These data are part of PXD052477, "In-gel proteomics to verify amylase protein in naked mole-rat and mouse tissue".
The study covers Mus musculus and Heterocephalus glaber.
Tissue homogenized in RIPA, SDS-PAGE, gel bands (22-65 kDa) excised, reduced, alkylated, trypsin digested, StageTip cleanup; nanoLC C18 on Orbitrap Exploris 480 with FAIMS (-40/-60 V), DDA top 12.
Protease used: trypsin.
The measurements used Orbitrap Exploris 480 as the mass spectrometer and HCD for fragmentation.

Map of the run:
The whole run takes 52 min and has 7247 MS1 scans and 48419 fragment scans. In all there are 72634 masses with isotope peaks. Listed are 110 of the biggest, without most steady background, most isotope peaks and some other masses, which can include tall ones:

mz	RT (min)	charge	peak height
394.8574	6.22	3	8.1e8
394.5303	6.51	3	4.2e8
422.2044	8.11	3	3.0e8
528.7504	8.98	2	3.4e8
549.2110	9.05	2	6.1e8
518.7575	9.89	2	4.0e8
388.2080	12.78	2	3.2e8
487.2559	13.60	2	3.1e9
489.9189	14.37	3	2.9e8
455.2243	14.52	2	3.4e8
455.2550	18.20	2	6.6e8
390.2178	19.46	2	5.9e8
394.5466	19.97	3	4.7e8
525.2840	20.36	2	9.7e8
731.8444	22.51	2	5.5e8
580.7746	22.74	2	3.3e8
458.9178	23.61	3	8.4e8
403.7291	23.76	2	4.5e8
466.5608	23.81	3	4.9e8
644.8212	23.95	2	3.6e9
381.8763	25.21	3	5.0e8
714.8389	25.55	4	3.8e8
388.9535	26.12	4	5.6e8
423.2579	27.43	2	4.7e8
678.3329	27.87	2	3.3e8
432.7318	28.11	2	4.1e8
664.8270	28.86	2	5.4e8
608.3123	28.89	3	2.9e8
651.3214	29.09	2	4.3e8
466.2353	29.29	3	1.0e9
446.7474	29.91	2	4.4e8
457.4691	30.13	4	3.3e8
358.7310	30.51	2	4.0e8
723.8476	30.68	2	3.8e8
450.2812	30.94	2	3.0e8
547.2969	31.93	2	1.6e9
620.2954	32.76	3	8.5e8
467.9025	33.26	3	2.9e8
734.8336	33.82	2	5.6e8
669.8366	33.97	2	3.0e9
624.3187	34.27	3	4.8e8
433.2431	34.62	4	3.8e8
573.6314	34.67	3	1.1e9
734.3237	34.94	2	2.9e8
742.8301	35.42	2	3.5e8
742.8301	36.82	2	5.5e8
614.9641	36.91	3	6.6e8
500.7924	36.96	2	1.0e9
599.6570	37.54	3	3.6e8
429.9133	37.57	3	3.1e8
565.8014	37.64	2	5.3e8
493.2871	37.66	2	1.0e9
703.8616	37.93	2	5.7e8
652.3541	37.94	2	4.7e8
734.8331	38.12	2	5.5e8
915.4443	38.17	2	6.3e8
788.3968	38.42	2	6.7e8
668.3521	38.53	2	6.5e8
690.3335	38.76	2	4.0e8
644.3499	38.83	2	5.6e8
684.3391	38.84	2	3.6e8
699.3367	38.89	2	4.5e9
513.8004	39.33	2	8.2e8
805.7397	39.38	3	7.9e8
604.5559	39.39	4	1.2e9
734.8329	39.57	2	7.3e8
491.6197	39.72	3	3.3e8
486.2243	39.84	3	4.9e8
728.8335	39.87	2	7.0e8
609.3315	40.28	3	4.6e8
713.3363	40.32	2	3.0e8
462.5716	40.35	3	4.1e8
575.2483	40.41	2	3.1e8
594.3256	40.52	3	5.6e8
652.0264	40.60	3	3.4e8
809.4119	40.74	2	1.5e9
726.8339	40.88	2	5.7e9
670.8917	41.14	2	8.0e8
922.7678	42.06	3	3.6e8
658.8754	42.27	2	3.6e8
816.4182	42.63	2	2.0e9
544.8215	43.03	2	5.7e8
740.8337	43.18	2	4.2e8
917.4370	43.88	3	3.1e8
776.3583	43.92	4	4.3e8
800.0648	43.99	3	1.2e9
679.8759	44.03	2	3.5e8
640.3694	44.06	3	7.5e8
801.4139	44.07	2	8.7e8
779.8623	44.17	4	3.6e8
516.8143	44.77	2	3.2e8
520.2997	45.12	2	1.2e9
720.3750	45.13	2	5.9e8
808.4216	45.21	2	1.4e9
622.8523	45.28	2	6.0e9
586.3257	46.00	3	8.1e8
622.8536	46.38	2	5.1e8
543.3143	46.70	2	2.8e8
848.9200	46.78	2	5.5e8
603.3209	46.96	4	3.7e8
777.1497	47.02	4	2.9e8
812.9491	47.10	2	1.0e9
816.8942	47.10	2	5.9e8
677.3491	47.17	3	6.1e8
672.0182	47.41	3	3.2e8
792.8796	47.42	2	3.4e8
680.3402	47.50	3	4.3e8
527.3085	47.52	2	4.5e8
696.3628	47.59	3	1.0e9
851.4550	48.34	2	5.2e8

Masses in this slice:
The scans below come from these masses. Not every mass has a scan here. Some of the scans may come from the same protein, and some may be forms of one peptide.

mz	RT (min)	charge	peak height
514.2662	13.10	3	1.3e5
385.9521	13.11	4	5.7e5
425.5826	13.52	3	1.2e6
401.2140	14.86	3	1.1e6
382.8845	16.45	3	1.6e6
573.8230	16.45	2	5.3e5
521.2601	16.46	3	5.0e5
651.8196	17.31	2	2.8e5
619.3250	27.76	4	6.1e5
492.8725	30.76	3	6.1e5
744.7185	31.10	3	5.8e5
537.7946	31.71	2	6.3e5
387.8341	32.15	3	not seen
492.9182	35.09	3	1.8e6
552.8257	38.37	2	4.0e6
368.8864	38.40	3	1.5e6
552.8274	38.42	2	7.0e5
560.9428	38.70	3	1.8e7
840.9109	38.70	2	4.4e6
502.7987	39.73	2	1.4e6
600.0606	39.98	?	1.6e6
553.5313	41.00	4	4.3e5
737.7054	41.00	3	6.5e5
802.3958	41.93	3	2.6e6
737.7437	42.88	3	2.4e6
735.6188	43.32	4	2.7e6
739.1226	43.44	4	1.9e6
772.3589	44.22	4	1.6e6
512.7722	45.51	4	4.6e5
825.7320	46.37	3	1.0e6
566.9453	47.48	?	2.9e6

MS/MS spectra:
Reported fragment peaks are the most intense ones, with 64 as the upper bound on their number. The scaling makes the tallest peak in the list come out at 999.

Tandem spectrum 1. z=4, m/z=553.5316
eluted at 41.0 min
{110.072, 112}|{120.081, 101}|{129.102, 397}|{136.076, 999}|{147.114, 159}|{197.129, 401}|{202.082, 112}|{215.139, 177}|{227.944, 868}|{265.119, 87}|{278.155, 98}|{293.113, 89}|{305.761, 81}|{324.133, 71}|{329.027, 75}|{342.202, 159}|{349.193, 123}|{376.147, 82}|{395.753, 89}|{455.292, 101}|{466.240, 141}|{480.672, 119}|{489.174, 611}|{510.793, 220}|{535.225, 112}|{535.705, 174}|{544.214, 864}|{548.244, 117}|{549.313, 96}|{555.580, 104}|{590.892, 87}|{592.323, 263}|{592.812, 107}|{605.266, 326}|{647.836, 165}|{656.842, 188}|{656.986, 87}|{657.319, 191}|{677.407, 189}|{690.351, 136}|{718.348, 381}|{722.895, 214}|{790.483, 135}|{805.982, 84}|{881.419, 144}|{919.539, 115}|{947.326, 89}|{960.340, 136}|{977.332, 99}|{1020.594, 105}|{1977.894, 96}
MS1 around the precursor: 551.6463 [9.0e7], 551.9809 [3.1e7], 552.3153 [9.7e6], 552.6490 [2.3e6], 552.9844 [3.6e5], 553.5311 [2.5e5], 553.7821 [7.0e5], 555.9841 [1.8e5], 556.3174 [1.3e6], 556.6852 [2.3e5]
Assignment: ELGEHGLYEYTELKTVAMK
Probability correct: 99%
Peak labels: 136.08 is imm Y | 129.10 is y1-H2O | 718.35 is b7-H2O | 605.27 is b6-H2O | 592.32 is y10 2+ | 510.79 is y9 2+ | 657.32 is y17 3+ isotope | 677.41 is y6 | 656.84 is y11 2+ | 215.14 is a2 | 647.84 is y11-H2O 2+ | 147.11 is y1 | 881.42 is b8-H2O | 790.48 is y7 | 349.19 is y3 | 548.24 is b5-H2O | 919.54 is y8 | 110.07 is imm H | 1020.59 is y9 | 278.16 is y2 | 549.31 is y5 | 395.75 is y7 2+ | 293.11 is int. YE | 265.12 is int. YT | 656.99 is y17 3+ | 324.13 is int. GEH

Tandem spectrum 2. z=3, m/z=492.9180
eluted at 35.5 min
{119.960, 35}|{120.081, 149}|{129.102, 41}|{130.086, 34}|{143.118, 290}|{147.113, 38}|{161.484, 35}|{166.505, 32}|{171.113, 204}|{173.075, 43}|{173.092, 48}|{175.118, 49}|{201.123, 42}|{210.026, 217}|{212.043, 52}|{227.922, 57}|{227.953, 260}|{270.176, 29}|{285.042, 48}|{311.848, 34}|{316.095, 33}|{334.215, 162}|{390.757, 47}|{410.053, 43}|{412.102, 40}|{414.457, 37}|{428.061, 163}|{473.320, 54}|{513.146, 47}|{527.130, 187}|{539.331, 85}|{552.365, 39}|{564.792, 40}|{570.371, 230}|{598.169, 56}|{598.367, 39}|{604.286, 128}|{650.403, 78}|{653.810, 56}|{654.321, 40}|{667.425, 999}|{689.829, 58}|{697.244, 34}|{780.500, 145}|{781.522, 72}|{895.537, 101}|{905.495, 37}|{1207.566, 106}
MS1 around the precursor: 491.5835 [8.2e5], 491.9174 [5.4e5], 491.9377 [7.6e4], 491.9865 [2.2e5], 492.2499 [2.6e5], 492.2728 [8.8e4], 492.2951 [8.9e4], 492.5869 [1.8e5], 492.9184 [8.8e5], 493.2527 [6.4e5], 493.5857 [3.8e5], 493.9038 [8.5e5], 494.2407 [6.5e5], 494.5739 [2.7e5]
Assignment: unknown

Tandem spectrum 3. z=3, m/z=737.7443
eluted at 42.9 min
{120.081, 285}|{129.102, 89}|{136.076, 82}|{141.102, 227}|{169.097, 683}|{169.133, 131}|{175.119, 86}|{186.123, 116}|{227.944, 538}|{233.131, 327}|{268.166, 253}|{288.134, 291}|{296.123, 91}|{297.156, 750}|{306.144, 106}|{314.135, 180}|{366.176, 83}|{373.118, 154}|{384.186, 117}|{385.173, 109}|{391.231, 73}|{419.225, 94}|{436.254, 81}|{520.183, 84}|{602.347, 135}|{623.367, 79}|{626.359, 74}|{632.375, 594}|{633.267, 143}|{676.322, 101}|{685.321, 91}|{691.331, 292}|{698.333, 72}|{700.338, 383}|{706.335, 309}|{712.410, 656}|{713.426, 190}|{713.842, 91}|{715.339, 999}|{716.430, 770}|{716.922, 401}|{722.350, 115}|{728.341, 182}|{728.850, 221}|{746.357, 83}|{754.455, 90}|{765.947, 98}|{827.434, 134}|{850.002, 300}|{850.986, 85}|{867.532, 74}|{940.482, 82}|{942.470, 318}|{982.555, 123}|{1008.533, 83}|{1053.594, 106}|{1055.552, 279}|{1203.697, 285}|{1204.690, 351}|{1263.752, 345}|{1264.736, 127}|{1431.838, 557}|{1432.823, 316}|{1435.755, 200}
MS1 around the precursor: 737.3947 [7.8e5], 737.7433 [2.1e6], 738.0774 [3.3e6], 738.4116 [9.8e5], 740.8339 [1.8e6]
Assignment: [+42.0106]-SSPAQPAVPAPLADLKIQHTK
Probability correct: 99%
Peak labels: 716.43 is y13 2+ | 297.16 is int. PAQ | 632.38 is y11 2+ | 1431.84 is y13 | 1263.75 is y11 | 850.00 is y16 2+ | 268.17 is int. PAV | 314.14 is b3 | 982.56 is y8 | 384.19 is int. SPAQ | 385.17 is b4 | 1053.59 is y9 | 765.95 is y14 2+ | 296.12 is b3-H2O | 754.46 is y6 | 129.10 is y1-H2O | 436.25 is int. PAVPA | 623.37 is y11-H2O 2+ | 626.36 is y5 | 867.53 is y7

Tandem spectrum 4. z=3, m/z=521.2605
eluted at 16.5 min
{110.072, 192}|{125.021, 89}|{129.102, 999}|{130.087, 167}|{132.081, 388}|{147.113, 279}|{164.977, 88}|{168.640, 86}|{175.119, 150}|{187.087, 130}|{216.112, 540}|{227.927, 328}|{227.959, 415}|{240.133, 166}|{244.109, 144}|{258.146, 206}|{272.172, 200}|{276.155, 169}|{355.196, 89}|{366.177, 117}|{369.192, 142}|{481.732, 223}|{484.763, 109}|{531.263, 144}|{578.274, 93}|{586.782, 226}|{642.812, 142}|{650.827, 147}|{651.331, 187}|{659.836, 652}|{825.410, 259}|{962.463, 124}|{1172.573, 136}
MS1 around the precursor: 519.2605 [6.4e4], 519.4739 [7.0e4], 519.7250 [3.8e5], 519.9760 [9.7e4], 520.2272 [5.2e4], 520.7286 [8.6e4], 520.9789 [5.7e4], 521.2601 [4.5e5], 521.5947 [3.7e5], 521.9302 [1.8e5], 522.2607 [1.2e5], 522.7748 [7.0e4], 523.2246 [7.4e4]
Assignment: GWKEVHEEYKEK
Probability correct: 95%
Peak labels: 129.10 is y1-H2O | 659.84 is y10 2+ | 216.11 is a2 | 147.11 is y1 | 825.41 is y6 | 586.78 is y9-H2O 2+ | 481.73 is y7 2+ | 258.15 is y2-H2O | 110.07 is imm H | 651.33 is y10-NH3 2+ | 276.16 is y2 | 130.09 is y1-NH3 | 650.83 is y10-H2O 2+ | 531.26 is y8 2+ | 244.11 is b2 | 369.19 is b6 2+ | 1172.57 is y9-H2O | 962.46 is y7 | 366.18 is int. EVH

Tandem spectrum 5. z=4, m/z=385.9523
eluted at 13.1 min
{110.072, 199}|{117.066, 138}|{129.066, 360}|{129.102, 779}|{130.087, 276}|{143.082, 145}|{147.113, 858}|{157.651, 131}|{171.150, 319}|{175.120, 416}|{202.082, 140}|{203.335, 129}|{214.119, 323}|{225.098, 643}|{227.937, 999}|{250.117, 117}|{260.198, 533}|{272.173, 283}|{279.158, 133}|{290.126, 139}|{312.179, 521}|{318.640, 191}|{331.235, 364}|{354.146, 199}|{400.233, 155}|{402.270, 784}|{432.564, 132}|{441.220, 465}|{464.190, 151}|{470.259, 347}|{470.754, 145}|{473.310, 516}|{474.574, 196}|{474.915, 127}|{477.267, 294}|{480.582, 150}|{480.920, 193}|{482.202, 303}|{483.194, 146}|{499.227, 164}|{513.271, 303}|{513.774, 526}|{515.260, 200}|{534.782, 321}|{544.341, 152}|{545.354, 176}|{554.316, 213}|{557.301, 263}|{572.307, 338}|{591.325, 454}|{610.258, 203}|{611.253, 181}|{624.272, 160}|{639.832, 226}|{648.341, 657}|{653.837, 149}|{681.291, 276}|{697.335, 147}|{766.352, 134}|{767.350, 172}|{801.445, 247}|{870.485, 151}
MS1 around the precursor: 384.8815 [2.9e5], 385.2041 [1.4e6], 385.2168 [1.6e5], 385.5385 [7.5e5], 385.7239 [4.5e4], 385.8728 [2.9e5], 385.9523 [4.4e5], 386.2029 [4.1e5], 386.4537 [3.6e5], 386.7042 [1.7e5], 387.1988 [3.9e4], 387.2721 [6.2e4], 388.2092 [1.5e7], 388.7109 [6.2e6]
Assignment: TGSNLDRDKLEHR
Probability correct: 99%
Peak labels: 648.34 is y10 2+ | 312.18 is y2 | 441.22 is y3 | 591.33 is y9 2+ | 175.12 is y1 | 534.78 is y8 2+ | 477.27 is y7 2+ | 639.83 is y10-NH3 2+ | 515.26 is int. DRDK | 110.07 is imm H | 480.92 is y12 3+ isotope | 400.23 is int. RDK | 480.58 is y12 3+ | 432.56 is y10 3+
Likely also present: GASHEQAAAALK, 3+, precursor 385.20. Ions: 129.07 is b2 | 147.11 is y1 | 260.20 is y2 | 331.24 is y3 | 402.27 is y4 | 473.31 is y5 | 482.20 is b5 | 544.34 is y6 | 610.26 is b6 | 681.29 is b7 | 801.45 is y8

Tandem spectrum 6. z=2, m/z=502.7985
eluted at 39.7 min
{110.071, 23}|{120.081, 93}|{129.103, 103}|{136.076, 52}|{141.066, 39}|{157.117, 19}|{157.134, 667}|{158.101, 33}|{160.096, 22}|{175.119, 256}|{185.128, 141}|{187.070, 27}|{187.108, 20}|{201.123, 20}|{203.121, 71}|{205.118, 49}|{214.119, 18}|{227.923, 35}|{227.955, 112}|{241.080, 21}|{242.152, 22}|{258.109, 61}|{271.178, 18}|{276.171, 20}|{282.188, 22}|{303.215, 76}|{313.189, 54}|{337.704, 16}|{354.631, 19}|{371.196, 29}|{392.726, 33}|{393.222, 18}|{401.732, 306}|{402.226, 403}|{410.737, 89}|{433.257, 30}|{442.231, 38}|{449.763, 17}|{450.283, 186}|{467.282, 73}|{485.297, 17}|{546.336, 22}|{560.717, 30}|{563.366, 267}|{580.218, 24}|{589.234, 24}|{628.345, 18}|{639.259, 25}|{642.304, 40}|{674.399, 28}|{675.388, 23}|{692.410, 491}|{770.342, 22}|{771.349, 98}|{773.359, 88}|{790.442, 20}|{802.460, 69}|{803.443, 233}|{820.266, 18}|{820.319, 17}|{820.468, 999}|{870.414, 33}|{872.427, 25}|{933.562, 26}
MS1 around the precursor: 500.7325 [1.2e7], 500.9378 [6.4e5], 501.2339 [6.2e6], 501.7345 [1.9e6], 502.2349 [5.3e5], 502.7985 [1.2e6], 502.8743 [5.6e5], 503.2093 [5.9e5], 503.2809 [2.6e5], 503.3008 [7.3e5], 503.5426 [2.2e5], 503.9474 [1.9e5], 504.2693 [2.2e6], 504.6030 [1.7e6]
Assignment: AIQELRFK
Probability correct: 65%
Runners-up: AIQERLFK (confidence 10%)
The order of two neighbouring residues is in doubt.
Peak labels, taking the likeliest candidate: 820.47 is y6 | 157.13 is a2 | 692.41 is y5 | 402.23 is y6-NH3 2+ | 401.73 is y6-H2O 2+ | 563.37 is y4 | 803.44 is y6-NH3 | 450.28 is y3 | 185.13 is b2 | 129.10 is y1-H2O | 120.08 is imm F | 410.74 is y6 2+ | 467.28 is y7 2+ | 802.46 is y6-H2O | 258.11 is int. QE | 313.19 is b3 | 442.23 is b4 | 433.26 is y3-NH3 | 371.20 is int. IQE | 674.40 is y5-H2O | 933.56 is y7 | 675.39 is y5-NH3 | 546.34 is y4-NH3 | 242.15 is int. IQ | 282.19 is y4 2+ | 276.17 is y2-H2O | 337.70 is y5-H2O 2+

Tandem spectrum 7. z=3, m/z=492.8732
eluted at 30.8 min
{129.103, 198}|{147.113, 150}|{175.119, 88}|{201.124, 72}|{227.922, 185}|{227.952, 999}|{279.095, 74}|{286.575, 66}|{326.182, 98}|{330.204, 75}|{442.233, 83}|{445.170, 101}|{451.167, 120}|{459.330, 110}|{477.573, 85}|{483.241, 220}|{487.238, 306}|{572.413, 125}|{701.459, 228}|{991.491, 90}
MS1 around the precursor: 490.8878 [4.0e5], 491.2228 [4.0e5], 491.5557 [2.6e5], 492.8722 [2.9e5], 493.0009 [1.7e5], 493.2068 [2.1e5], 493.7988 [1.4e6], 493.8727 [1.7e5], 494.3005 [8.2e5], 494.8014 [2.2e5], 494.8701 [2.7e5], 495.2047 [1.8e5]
Assignment: no confident match

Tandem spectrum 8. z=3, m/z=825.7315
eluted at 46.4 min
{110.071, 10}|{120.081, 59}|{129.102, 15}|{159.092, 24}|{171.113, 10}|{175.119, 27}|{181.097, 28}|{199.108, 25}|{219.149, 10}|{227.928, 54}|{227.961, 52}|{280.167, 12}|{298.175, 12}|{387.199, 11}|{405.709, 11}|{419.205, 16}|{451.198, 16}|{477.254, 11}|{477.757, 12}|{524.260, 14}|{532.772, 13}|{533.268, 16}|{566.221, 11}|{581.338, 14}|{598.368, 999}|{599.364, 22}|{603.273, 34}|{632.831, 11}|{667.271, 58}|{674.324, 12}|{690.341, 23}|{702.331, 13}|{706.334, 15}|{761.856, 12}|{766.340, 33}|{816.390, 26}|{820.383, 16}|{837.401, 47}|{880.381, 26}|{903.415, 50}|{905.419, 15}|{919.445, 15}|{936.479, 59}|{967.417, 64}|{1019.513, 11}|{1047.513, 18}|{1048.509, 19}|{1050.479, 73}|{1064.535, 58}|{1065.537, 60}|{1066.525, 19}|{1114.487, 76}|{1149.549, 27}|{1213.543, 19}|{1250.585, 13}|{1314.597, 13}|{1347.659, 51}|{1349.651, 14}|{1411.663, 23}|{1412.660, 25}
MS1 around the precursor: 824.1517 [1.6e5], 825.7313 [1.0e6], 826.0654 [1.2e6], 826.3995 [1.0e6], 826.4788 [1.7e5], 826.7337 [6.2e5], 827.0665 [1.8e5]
Assignment: WGNKGFFVQPTVFSNVTDEM[+15.9949]R
Probability correct: 99%
Peak labels: 1114.49 is y9 | 967.42 is y8 | 1065.54 is b9 isotope | 120.08 is imm F | 936.48 is b8 | 1064.54 is b9 | 667.27 is y5 | 1347.66 is y12-CH4SO | 903.42 is y8-CH4SO | 837.40 is b7 | 603.27 is y5-CH4SO | 766.34 is y6 | 175.12 is y1 | 1149.55 is y10-CH4SO | 816.39 is y7-CH4SO | 880.38 is y7 | 1412.66 is y12 isotope | 159.09 is imm W | 1411.66 is y12 | 690.34 is b6 | 1048.51 is b9-NH3 isotope | 1213.54 is y10 | 1047.51 is b9-NH3 | 419.21 is b7 2+ | 451.20 is y3 | 820.38 is b7-NH3 | 706.33 is y12 2+ | 919.45 is b8-NH3 | 524.26 is b9-NH3 2+ | 532.77 is b9 2+ | 1314.60 is y11 | 298.18 is int. PTV | 761.86 is y13-NH3 2+ | 280.17 is int. PTV-H2O | 387.20 is y3-CH4SO | 566.22 is y4

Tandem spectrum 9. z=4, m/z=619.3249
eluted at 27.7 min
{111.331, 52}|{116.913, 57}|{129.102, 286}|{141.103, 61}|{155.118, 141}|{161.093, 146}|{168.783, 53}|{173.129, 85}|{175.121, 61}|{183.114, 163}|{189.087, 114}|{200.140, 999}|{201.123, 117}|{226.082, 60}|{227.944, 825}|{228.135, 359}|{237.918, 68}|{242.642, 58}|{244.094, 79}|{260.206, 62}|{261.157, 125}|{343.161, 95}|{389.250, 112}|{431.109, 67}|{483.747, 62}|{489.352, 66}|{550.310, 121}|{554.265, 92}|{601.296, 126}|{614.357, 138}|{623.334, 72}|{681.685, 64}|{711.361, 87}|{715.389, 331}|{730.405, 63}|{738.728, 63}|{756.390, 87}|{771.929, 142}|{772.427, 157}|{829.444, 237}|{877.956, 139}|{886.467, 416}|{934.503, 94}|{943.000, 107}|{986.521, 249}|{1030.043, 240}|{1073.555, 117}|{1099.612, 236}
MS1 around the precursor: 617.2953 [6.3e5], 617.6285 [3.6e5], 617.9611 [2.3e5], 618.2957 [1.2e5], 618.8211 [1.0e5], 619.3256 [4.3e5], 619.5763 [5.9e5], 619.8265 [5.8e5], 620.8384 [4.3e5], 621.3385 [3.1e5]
Assignment: NLTSSSLNDISDKPEKDQLKNK
Probability correct: 99%
Peak labels: 200.14 is a2 | 886.47 is y15 2+ | 228.14 is b2 | 715.39 is y12 2+ | 129.10 is y1-H2O | 986.52 is y17 2+ | 1030.04 is y18 2+ | 829.44 is y14 2+ | 1099.61 is y9 | 183.11 is int. SL-H2O | 772.43 is y13 2+ isotope | 161.09 is int. TS-CO | 771.93 is y13 2+ | 877.96 is y15-NH3 2+ | 614.36 is y10 2+ | 261.16 is y2 | 550.31 is y9 2+ | 1073.56 is y19 2+ | 201.12 is int. SL | 189.09 is int. TS | 389.25 is y3 | 943.00 is y16 2+ | 343.16 is int. LND | 934.50 is y16-NH3 2+ | 173.13 is int. SL-CO | 244.09 is int. DQ

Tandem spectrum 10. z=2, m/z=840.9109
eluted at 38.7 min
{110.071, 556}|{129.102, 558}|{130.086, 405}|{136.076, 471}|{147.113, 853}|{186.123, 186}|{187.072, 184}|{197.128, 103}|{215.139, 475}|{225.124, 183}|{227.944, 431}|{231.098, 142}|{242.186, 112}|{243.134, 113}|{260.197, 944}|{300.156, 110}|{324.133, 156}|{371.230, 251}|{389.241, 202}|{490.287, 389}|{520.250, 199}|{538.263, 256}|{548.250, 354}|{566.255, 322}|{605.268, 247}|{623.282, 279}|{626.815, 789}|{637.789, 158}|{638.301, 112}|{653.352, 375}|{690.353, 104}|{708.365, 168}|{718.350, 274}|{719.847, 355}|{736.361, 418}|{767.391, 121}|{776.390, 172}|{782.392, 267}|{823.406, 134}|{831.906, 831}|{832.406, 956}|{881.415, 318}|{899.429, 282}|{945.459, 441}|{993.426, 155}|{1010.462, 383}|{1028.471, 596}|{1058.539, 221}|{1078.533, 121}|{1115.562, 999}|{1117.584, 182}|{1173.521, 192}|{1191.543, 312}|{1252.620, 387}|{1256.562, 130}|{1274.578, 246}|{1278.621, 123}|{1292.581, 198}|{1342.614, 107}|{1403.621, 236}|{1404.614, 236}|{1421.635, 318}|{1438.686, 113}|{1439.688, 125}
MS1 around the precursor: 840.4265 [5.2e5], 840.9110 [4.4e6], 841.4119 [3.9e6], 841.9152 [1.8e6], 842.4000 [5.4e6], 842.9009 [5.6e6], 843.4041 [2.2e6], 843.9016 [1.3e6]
Relative to scan 1, this peptide measures about 530.29 Da lighter. The peaks in common include that scan's y1. Shifted by that mass: scan 1's y7 to 260.20 (y2 here), y8 to 389.24 (y3 here).
Assignment: ELGEHGLYEYTELK
Probability correct: 99%
Peak labels: 1115.56 is y9 | 832.41 is prec-H2O 2+ isotope | 260.20 is y2 | 147.11 is y1 | 831.91 is prec-H2O 2+ | 626.82 is y10 2+ | 1028.47 is b9 | 129.10 is y1-H2O | 110.07 is imm H | 215.14 is a2 | 136.08 is imm Y | 945.46 is y7 | 736.36 is b7 | 130.09 is y1-NH3 | 490.29 is y4 | 1252.62 is y10 | 1010.46 is b9-H2O | 653.35 is y5 | 719.85 is y12 2+ | 548.25 is b5-H2O | 566.26 is b5 | 1421.64 is b12 | 881.42 is b8-H2O | 1191.54 is b10 | 899.43 is b8 | 623.28 is b6 | 718.35 is b7-H2O | 782.39 is y6 | 538.26 is a5 | 371.23 is y3-H2O | 605.27 is b6-H2O | 1274.58 is b11-H2O | 1404.61 is b12-H2O isotope | 1403.62 is b12-H2O | 1058.54 is y8 | 389.24 is y3 | 1292.58 is b11 | 1173.52 is b10-H2O | 187.07 is int. GE | 225.12 is b2-H2O | 776.39 is y13 2+ | 708.37 is a7 | 637.79 is b11-H2O 2+ | 324.13 is int. GEH | 231.10 is int. TE | 1439.69 is y12 isotope | 767.39 is y13-H2O 2+ | 243.13 is b2 | 1438.69 is y12 | 242.19 is y2-H2O | 300.16 is b3

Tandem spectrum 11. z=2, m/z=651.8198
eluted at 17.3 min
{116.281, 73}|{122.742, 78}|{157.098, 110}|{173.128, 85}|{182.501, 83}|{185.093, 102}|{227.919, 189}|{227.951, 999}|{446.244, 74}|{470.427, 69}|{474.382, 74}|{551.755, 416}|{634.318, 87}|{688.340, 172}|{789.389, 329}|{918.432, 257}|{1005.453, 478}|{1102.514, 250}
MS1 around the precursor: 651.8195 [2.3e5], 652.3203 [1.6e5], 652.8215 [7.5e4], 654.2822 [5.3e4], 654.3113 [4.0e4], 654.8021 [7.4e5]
Assignment: ISPSETGNQVDR
Probability correct: 90%
Peak labels: 1005.45 is y9 | 551.76 is y10 2+ | 789.39 is y7 | 918.43 is y8 | 1102.51 is y10 | 688.34 is y6 | 157.10 is int. SP-CO | 185.09 is int. SP | 173.13 is a2

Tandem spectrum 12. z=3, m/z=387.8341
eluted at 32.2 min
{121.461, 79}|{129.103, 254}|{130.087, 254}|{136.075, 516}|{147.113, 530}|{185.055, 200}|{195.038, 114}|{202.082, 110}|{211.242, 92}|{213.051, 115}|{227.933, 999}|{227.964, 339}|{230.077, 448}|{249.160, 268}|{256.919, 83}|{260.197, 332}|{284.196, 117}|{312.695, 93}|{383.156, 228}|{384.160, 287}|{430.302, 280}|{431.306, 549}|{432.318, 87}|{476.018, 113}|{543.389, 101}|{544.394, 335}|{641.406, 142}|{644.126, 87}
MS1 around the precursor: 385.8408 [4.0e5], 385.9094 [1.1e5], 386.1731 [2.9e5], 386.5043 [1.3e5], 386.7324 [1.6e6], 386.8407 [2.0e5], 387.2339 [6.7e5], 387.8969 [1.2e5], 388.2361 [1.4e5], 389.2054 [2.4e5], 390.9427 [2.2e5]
Assignment: no reliable match

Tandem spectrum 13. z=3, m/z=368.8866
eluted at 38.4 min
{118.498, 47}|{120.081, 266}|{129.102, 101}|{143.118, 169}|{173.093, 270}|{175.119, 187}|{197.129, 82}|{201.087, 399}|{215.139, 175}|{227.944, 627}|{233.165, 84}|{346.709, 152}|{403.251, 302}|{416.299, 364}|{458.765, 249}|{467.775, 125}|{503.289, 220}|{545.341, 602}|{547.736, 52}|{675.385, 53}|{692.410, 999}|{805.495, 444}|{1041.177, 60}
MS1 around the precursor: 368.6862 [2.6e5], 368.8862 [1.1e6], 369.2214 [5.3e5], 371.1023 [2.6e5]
Assignment: VAELFEKLR
Probability correct: 99%
Peak labels: 692.41 is y5 | 545.34 is y4 | 805.50 is y6 | 201.09 is int. AE | 416.30 is y3 | 403.25 is y6 2+ | 173.09 is int. AE-CO | 120.08 is imm F | 458.77 is y7-H2O 2+ | 503.29 is y8 2+ | 175.12 is y1 | 143.12 is a2 | 346.71 is y5 2+ | 467.78 is y7 2+ | 675.39 is y5-NH3

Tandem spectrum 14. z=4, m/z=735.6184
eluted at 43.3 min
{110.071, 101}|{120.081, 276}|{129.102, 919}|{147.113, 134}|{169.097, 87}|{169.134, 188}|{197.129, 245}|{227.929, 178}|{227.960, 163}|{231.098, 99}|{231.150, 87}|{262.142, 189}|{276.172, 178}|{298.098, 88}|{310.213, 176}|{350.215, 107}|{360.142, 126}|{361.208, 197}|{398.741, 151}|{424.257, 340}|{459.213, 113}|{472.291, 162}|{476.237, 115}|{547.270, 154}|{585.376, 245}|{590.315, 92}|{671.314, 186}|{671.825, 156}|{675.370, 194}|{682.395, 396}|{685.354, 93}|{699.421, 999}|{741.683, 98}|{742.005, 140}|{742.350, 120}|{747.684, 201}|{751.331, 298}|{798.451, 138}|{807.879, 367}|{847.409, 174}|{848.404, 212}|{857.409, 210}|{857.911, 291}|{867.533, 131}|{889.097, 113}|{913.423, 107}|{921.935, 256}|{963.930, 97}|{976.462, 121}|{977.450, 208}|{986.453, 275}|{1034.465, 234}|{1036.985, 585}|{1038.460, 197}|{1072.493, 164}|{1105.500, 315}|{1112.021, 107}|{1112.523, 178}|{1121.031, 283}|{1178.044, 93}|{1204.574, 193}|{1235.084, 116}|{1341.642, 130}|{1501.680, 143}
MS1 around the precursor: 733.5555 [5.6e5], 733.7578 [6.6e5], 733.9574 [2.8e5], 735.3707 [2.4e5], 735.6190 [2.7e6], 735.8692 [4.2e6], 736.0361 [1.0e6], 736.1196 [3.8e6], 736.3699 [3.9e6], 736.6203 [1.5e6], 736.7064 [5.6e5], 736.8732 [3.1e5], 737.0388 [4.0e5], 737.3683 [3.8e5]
Assignment: KFPVLNPATEEVIC[+57.0215]HVEEGDKADVDK
Probability correct: 99%
Peak labels: 699.42 is b6 | 129.10 is y1-H2O | 1036.99 is y18 2+ | 682.40 is b6-NH3 | 807.88 is y14 2+ | 424.26 is int. PVLN | 1105.50 is y10 | 751.33 is y13 2+ | 857.91 is y15 2+ isotope | 1121.03 is y20 2+ | 120.08 is imm F | 986.45 is y17 2+ | 921.94 is y16 2+ | 585.38 is b5 | 197.13 is int. PV | 848.40 is y15-H2O 2+ | 857.41 is y15 2+ | 977.45 is y17-H2O 2+ | 747.68 is y20 3+ | 361.21 is y3 | 675.37 is y6 | 1204.57 is y11 | 262.14 is y2 | 169.13 is int. PV-CO | 671.31 is y12 2+ | 1112.52 is y20-NH3 2+ | 276.17 is b2 | 310.21 is int. PVL | 847.41 is y8 | 1072.49 is y19 2+ | 472.29 is b4 | 547.27 is y5 | 398.74 is b7 2+ | 1501.68 is y13 | 147.11 is y1 | 1341.64 is y12 | 360.14 is int. TEE | 976.46 is y9 | 476.24 is y4 | 459.21 is y4-NH3 | 350.22 is b6 2+ | 1112.02 is y20-H2O 2+ | 913.42 is y16-NH3 2+ | 110.07 is imm H | 231.10 is int. TE | 1178.04 is y21 2+ | 298.10 is int. C[+57.0215]H | 169.10 is int. PA

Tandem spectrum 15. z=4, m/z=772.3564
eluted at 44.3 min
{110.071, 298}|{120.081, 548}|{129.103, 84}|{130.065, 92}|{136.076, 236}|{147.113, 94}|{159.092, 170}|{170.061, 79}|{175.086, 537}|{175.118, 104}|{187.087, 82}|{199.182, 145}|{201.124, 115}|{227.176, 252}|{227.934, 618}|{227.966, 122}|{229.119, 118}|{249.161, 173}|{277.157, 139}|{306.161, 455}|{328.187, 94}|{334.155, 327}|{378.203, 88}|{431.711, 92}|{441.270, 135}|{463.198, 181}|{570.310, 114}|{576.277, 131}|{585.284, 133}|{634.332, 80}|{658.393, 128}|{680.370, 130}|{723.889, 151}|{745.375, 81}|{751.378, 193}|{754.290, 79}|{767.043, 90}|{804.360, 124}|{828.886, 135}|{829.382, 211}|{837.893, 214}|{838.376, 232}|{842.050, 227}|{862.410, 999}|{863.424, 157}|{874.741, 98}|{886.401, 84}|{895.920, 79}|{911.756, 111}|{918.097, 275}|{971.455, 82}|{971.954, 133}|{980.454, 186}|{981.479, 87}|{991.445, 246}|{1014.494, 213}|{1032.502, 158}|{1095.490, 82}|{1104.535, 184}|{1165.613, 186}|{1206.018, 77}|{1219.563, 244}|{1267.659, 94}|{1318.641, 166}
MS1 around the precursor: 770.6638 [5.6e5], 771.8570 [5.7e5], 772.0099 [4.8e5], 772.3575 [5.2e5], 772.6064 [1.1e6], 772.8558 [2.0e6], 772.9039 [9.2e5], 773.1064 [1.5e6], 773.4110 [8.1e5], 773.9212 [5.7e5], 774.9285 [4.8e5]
Assignment: unidentified

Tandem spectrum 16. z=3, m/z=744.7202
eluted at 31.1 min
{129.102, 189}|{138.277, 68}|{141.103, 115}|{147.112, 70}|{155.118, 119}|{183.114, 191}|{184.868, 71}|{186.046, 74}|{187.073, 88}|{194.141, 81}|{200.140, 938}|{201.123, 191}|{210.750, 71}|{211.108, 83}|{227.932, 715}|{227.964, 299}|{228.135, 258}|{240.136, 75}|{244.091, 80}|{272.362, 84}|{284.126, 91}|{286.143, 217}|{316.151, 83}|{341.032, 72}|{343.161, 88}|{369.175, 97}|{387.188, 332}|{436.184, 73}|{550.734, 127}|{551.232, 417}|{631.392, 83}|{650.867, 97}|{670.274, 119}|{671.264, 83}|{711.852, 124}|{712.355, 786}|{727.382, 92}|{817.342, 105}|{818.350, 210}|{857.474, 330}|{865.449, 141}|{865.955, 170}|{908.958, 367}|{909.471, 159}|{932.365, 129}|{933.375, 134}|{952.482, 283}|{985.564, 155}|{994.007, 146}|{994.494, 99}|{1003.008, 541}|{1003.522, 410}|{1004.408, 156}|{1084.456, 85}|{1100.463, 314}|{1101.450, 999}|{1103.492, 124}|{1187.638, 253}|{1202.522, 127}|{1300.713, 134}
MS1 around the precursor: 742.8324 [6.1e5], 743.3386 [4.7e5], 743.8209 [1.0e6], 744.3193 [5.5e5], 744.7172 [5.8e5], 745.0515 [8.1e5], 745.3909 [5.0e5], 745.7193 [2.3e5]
Against scan 9, the neutral mass is about 242.13 Da lighter. The peaks in common include scan 9's b2. Moved by the same mass, divided by the ion's charge: scan 9's y9 to 857.47 (y7 here), y13 2+ to 650.87 (y11 2+ here), y18 2+ to 908.96 (y16 2+ here), y19 2+ to 952.48 (y17 2+ here).
Assignment: NLTSSSLNDISDKPEKDQLK
Probability correct: 90%
Peak labels: 200.14 is a2 | 1003.01 is y18 2+ | 908.96 is y16 2+ | 857.47 is y7 | 952.48 is y17 2+ | 228.14 is b2 | 1187.64 is y10 | 129.10 is y1-H2O | 865.96 is b16 2+ isotope | 985.56 is y8 | 994.01 is y18-H2O 2+ | 865.45 is b16 2+ | 1300.71 is y11 | 994.49 is y18-NH3 2+ | 650.87 is y11 2+ | 343.16 is int. LND | 316.15 is int. DIS | 211.11 is b2-NH3 | 147.11 is y1

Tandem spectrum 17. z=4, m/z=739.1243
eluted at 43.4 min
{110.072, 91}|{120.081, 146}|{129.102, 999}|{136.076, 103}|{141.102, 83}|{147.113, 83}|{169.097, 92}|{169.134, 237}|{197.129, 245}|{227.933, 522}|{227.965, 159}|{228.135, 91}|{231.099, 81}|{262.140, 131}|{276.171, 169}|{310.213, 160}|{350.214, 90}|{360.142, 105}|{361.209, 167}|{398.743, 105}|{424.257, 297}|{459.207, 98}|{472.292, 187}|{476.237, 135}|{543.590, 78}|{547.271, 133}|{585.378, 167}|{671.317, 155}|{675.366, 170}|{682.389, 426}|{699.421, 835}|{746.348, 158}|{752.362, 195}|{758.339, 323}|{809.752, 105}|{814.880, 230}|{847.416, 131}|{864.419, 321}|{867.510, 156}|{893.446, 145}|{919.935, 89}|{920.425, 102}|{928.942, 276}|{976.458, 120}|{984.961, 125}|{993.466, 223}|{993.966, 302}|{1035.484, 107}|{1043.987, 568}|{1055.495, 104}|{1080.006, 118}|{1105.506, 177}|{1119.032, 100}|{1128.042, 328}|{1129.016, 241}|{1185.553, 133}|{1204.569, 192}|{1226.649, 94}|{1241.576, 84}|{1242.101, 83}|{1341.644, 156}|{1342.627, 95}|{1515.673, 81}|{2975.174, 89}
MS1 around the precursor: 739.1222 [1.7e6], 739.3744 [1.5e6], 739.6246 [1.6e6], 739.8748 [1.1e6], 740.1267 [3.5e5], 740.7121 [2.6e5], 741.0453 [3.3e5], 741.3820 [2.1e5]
Relative to scan 14, the neutral mass is about 14.02 Da heavier. Recurring here: that scan's y5, y6, y8, y9, y10, y11, y12 and y12 2+. Moved by the same mass, divided by the ion's charge: that scan's y13 to 1515.67, y13 2+ to 758.34, y14 2+ to 814.88, y15 2+ to 864.42, y16 2+ to 928.94.
Assignment: KFPVLNPATEEVIC[+71.0371]HVEEGDKADVDK
Probability correct: 90%
Peak labels: 129.10 is y1-H2O | 699.42 is b6 | 1043.99 is y18 2+ | 682.39 is b6-NH3 | 1128.04 is y20 2+ | 758.34 is y13 2+ | 864.42 is y15 2+ | 993.97 is y17 2+ isotope | 424.26 is int. PVLN | 928.94 is y16 2+ | 197.13 is int. PV | 169.13 is int. PV-CO | 814.88 is y14 2+ | 993.47 is y17 2+ | 752.36 is y20 3+ | 1204.57 is y11 | 472.29 is b4 | 1105.51 is y10 | 675.37 is y6 | 276.17 is b2 | 585.38 is b5 | 361.21 is y3 | 310.21 is int. PVL | 1341.64 is y12 | 867.51 is b8 | 671.32 is y12 2+ | 120.08 is imm F | 893.45 is y24 3+ | 476.24 is y4 | 547.27 is y5 | 262.14 is y2 | 847.42 is y8 | 984.96 is y17-NH3 2+ | 976.46 is y9 | 1035.48 is y18-NH3 2+ | 360.14 is int. TEE | 398.74 is b7 2+ | 920.43 is y16-NH3 2+ | 1119.03 is y20-H2O 2+ | 459.21 is y4-NH3 | 1226.65 is b11 | 169.10 is int. PA | 110.07 is imm H | 228.14 is b4-NH3 2+ | 350.21 is b6 2+ | 919.94 is y16-H2O 2+ | 1241.58 is y22 2+ | 147.11 is y1 | 141.10 is int. PA-CO | 1515.67 is y13 | 231.10 is int. TE | 543.59 is y14 3+

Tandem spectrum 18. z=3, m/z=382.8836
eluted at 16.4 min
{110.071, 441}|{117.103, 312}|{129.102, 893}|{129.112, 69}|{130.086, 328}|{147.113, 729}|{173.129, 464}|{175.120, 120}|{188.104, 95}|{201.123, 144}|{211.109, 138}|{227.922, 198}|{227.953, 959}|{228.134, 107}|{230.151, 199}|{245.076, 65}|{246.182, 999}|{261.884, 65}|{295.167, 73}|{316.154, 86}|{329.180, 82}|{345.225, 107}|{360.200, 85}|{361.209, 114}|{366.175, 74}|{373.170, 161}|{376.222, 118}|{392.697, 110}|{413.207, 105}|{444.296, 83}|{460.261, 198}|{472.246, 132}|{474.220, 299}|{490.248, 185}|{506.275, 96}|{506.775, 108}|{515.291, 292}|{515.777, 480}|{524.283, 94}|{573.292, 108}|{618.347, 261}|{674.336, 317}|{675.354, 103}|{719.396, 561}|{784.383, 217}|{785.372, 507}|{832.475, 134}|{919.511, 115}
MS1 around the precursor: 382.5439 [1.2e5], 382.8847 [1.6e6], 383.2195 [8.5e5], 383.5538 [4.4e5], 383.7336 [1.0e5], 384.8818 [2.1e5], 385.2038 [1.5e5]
Assignment: VQSLTKEDVK
Probability correct: 99%
Peak labels: 246.18 is y2 | 129.10 is y1-H2O | 147.11 is y1 | 719.40 is y6 | 515.78 is y9-NH3 2+ | 173.13 is int. SL-CO | 130.09 is y1-NH3 | 474.22 is int. TKED | 618.35 is y5 | 230.15 is int. TK | 460.26 is y8 2+ | 490.25 is y4 | 373.17 is int. KED | 201.12 is int. SL | 211.11 is b2-NH3 | 832.48 is y7 | 472.25 is y4-H2O | 919.51 is y8 | 361.21 is y3 | 228.13 is b2 | 524.28 is y9 2+ | 360.20 is y6 2+ | 329.18 is int. QSL | 245.08 is int. ED

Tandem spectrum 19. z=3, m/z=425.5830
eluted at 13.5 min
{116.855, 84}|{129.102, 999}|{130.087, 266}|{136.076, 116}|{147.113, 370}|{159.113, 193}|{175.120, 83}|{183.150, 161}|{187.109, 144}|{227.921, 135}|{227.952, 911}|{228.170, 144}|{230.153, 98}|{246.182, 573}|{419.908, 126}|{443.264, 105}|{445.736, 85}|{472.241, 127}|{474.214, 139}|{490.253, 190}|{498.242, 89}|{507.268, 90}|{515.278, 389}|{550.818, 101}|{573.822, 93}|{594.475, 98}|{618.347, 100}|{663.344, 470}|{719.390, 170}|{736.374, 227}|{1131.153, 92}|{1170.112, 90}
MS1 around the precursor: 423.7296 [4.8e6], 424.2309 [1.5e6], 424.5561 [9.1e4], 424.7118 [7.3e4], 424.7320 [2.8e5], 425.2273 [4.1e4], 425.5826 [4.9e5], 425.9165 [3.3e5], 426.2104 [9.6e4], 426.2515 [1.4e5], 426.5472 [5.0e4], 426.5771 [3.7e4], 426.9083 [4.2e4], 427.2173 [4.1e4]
Against scan 18, this peptide measures about 128.10 Da heavier. Shared peaks include that scan's y1, y2, y4, y5 and y6.
Assignment: KVQSLTKEDVK
Probability correct: 99%
Peak labels: 129.10 is y1-H2O | 246.18 is y2 | 515.28 is b9 2+ | 147.11 is y1 | 130.09 is y1-NH3 | 490.25 is y4 | 719.39 is y6 | 228.17 is b2 | 472.24 is y4-H2O | 419.91 is prec-NH3 3+ | 443.26 is b4 | 618.35 is y5 | 573.82 is y10 2+

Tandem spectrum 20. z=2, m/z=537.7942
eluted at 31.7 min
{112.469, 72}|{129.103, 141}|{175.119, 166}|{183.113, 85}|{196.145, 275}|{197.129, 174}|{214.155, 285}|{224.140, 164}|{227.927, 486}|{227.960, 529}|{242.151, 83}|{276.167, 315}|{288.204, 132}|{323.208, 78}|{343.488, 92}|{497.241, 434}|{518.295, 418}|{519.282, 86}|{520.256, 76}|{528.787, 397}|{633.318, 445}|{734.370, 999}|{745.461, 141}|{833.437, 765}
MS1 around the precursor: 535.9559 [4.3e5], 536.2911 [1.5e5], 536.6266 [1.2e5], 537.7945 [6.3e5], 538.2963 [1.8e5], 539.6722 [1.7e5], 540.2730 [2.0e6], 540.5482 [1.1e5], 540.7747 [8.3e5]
Assignment: QLVTDLETR
Probability correct: 99%
Peak labels: 734.37 is y6 | 833.44 is y7 | 633.32 is y5 | 518.30 is y4 | 528.79 is prec-H2O 2+ | 276.17 is y2 | 214.16 is a2 | 175.12 is y1 | 224.14 is b2-H2O | 242.15 is b2 | 323.21 is b3-H2O

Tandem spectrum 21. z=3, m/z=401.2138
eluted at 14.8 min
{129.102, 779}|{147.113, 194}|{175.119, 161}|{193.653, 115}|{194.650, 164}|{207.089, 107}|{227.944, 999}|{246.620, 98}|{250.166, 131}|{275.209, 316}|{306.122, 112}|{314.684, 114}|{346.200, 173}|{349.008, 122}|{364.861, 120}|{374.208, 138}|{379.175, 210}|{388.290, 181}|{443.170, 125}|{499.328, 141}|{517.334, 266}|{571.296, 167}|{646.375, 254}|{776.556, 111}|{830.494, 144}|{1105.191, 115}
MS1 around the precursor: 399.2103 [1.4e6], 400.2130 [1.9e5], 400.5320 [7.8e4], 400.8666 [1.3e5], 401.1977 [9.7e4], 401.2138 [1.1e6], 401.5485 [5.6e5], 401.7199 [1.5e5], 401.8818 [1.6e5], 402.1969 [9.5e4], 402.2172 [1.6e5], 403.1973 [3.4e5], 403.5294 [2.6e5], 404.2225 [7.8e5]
Assignment: M[+15.9949]SHALEEIKK
Probability correct: 99%
Peak labels: 129.10 is y1-H2O | 275.21 is y2 | 517.33 is y4 | 646.38 is y5 | 379.18 is b4-CH4SO | 147.11 is y1 | 388.29 is y3 | 194.65 is y3 2+ | 830.49 is y7 | 499.33 is y4-H2O | 250.17 is y4-H2O 2+ | 443.17 is b4 | 314.68 is y5-H2O 2+

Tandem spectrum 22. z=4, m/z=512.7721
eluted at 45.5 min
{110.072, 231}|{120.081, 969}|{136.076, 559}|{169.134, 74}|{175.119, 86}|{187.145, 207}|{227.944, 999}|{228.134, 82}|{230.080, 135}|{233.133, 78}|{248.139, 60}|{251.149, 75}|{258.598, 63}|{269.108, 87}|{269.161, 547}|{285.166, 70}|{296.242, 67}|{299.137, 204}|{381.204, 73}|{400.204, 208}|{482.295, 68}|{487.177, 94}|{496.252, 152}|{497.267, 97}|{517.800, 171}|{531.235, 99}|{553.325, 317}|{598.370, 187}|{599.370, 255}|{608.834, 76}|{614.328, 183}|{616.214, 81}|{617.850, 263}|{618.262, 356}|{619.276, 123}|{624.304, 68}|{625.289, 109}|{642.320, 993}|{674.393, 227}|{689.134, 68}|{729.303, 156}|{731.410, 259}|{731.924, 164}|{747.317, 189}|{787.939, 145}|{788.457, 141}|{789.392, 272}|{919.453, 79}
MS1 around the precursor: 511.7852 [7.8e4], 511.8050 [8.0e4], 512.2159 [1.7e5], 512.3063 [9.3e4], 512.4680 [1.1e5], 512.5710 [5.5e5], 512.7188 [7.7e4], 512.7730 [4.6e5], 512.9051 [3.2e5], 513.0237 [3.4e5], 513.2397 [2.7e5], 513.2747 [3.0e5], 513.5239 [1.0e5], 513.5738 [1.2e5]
Assignment: YYM[+15.9949]LNIEAAKDLLYRR
Probability correct: 99%
Peak labels: 136.08 is imm Y | 553.33 is y9 2+ | 617.85 is y10 2+ | 731.41 is y12 2+ | 674.39 is y11 2+ | 299.14 is a2 | 517.80 is y8 2+ | 787.94 is y13 2+ | 175.12 is y1 | 608.83 is y10-H2O 2+ | 482.30 is y7 2+

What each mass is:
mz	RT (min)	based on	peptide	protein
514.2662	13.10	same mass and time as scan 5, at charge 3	TGSNLDRDKLEHR	Casp9
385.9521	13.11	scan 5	TGSNLDRDKLEHR	Casp9
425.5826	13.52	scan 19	KVQSLTKEDVK	Slc1a3
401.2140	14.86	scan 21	M[+15.9949]SHALEEIKK	Khdrbs2
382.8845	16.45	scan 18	VQSLTKEDVK	Slc1a3
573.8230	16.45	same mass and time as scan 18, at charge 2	VQSLTKEDVK	Slc1a3
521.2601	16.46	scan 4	GWKEVHEEYKEK	RO60
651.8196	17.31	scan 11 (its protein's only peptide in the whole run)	ISPSETGNQVDR	Endou (rests on one peptide)
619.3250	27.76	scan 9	NLTSSSLNDISDKPEKDQLKNK	Slc4a4
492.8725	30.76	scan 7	no label	-
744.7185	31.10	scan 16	NLTSSSLNDISDKPEKDQLK	Slc4a4
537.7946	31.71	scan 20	QLVTDLETR	Casp9
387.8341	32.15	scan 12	no label	-
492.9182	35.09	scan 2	no label	-
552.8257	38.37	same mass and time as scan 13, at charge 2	VAELFEKLR	Snx5
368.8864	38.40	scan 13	VAELFEKLR	Snx5
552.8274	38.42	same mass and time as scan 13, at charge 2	VAELFEKLR	Snx5
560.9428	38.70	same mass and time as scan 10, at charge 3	ELGEHGLYEYTELK	Aldh1a1 (or a close relative)
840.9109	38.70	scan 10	ELGEHGLYEYTELK	Aldh1a1 (or a close relative)
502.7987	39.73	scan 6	AIQELRFK (uncertain)	-
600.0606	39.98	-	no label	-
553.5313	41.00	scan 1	ELGEHGLYEYTELKTVAMK	Aldh1a1
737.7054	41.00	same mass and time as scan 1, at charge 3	ELGEHGLYEYTELKTVAMK	Aldh1a1
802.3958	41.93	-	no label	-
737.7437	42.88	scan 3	[+42.0106]-SSPAQPAVPAPLADLKIQHTK	Aldh1a1
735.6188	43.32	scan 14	KFPVLNPATEEVIC[+57.0215]HVEEGDKADVDK	Aldh1a1 (or a close relative)
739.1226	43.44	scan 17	KFPVLNPATEEVIC[+71.0371]HVEEGDKADVDK	Aldh1a1 (or a close relative)
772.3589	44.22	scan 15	no label	-
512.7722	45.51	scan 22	YYM[+15.9949]LNIEAAKDLLYRR	Snx5
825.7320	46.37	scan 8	WGNKGFFVQPTVFSNVTDEM[+15.9949]R	Aldh1a1 (or a close relative)
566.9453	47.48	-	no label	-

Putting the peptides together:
- Scans 1, 3, 8, 10, 14 and 17: 5 peptides of Aldehyde dehydrogenase 1A1 (Aldh1a1, P24549, Mus musculus). These scans cover residues 2-22, 37-62, 375-395 and 477-495 of its 501 residues. 3 of the peptides could also come from a close relative.
- Scans 5 and 20: 2 peptides of Caspase-9 (Casp9, Q8C3Q9, Mus musculus). These scans cover residues 57-65 and 219-231 of its 454 residues.
- Scans 9 and 16: 2 peptides of Electrogenic sodium bicarbonate cotransporter 1 (Slc4a4, O88343, Mus musculus). These scans cover residues 252-273 of its 1079 residues.
- Scans 13 and 22: 2 peptides of Sorting nexin-5 (Snx5, Q9D8U8, Mus musculus). These scans cover residues 269-277 and 297-312 of its 404 residues.
- Scans 18 and 19: 2 peptides of Excitatory amino acid transporter 1 (Slc1a3, P56564, Mus musculus). These scans cover residues 32-42 of its 543 residues.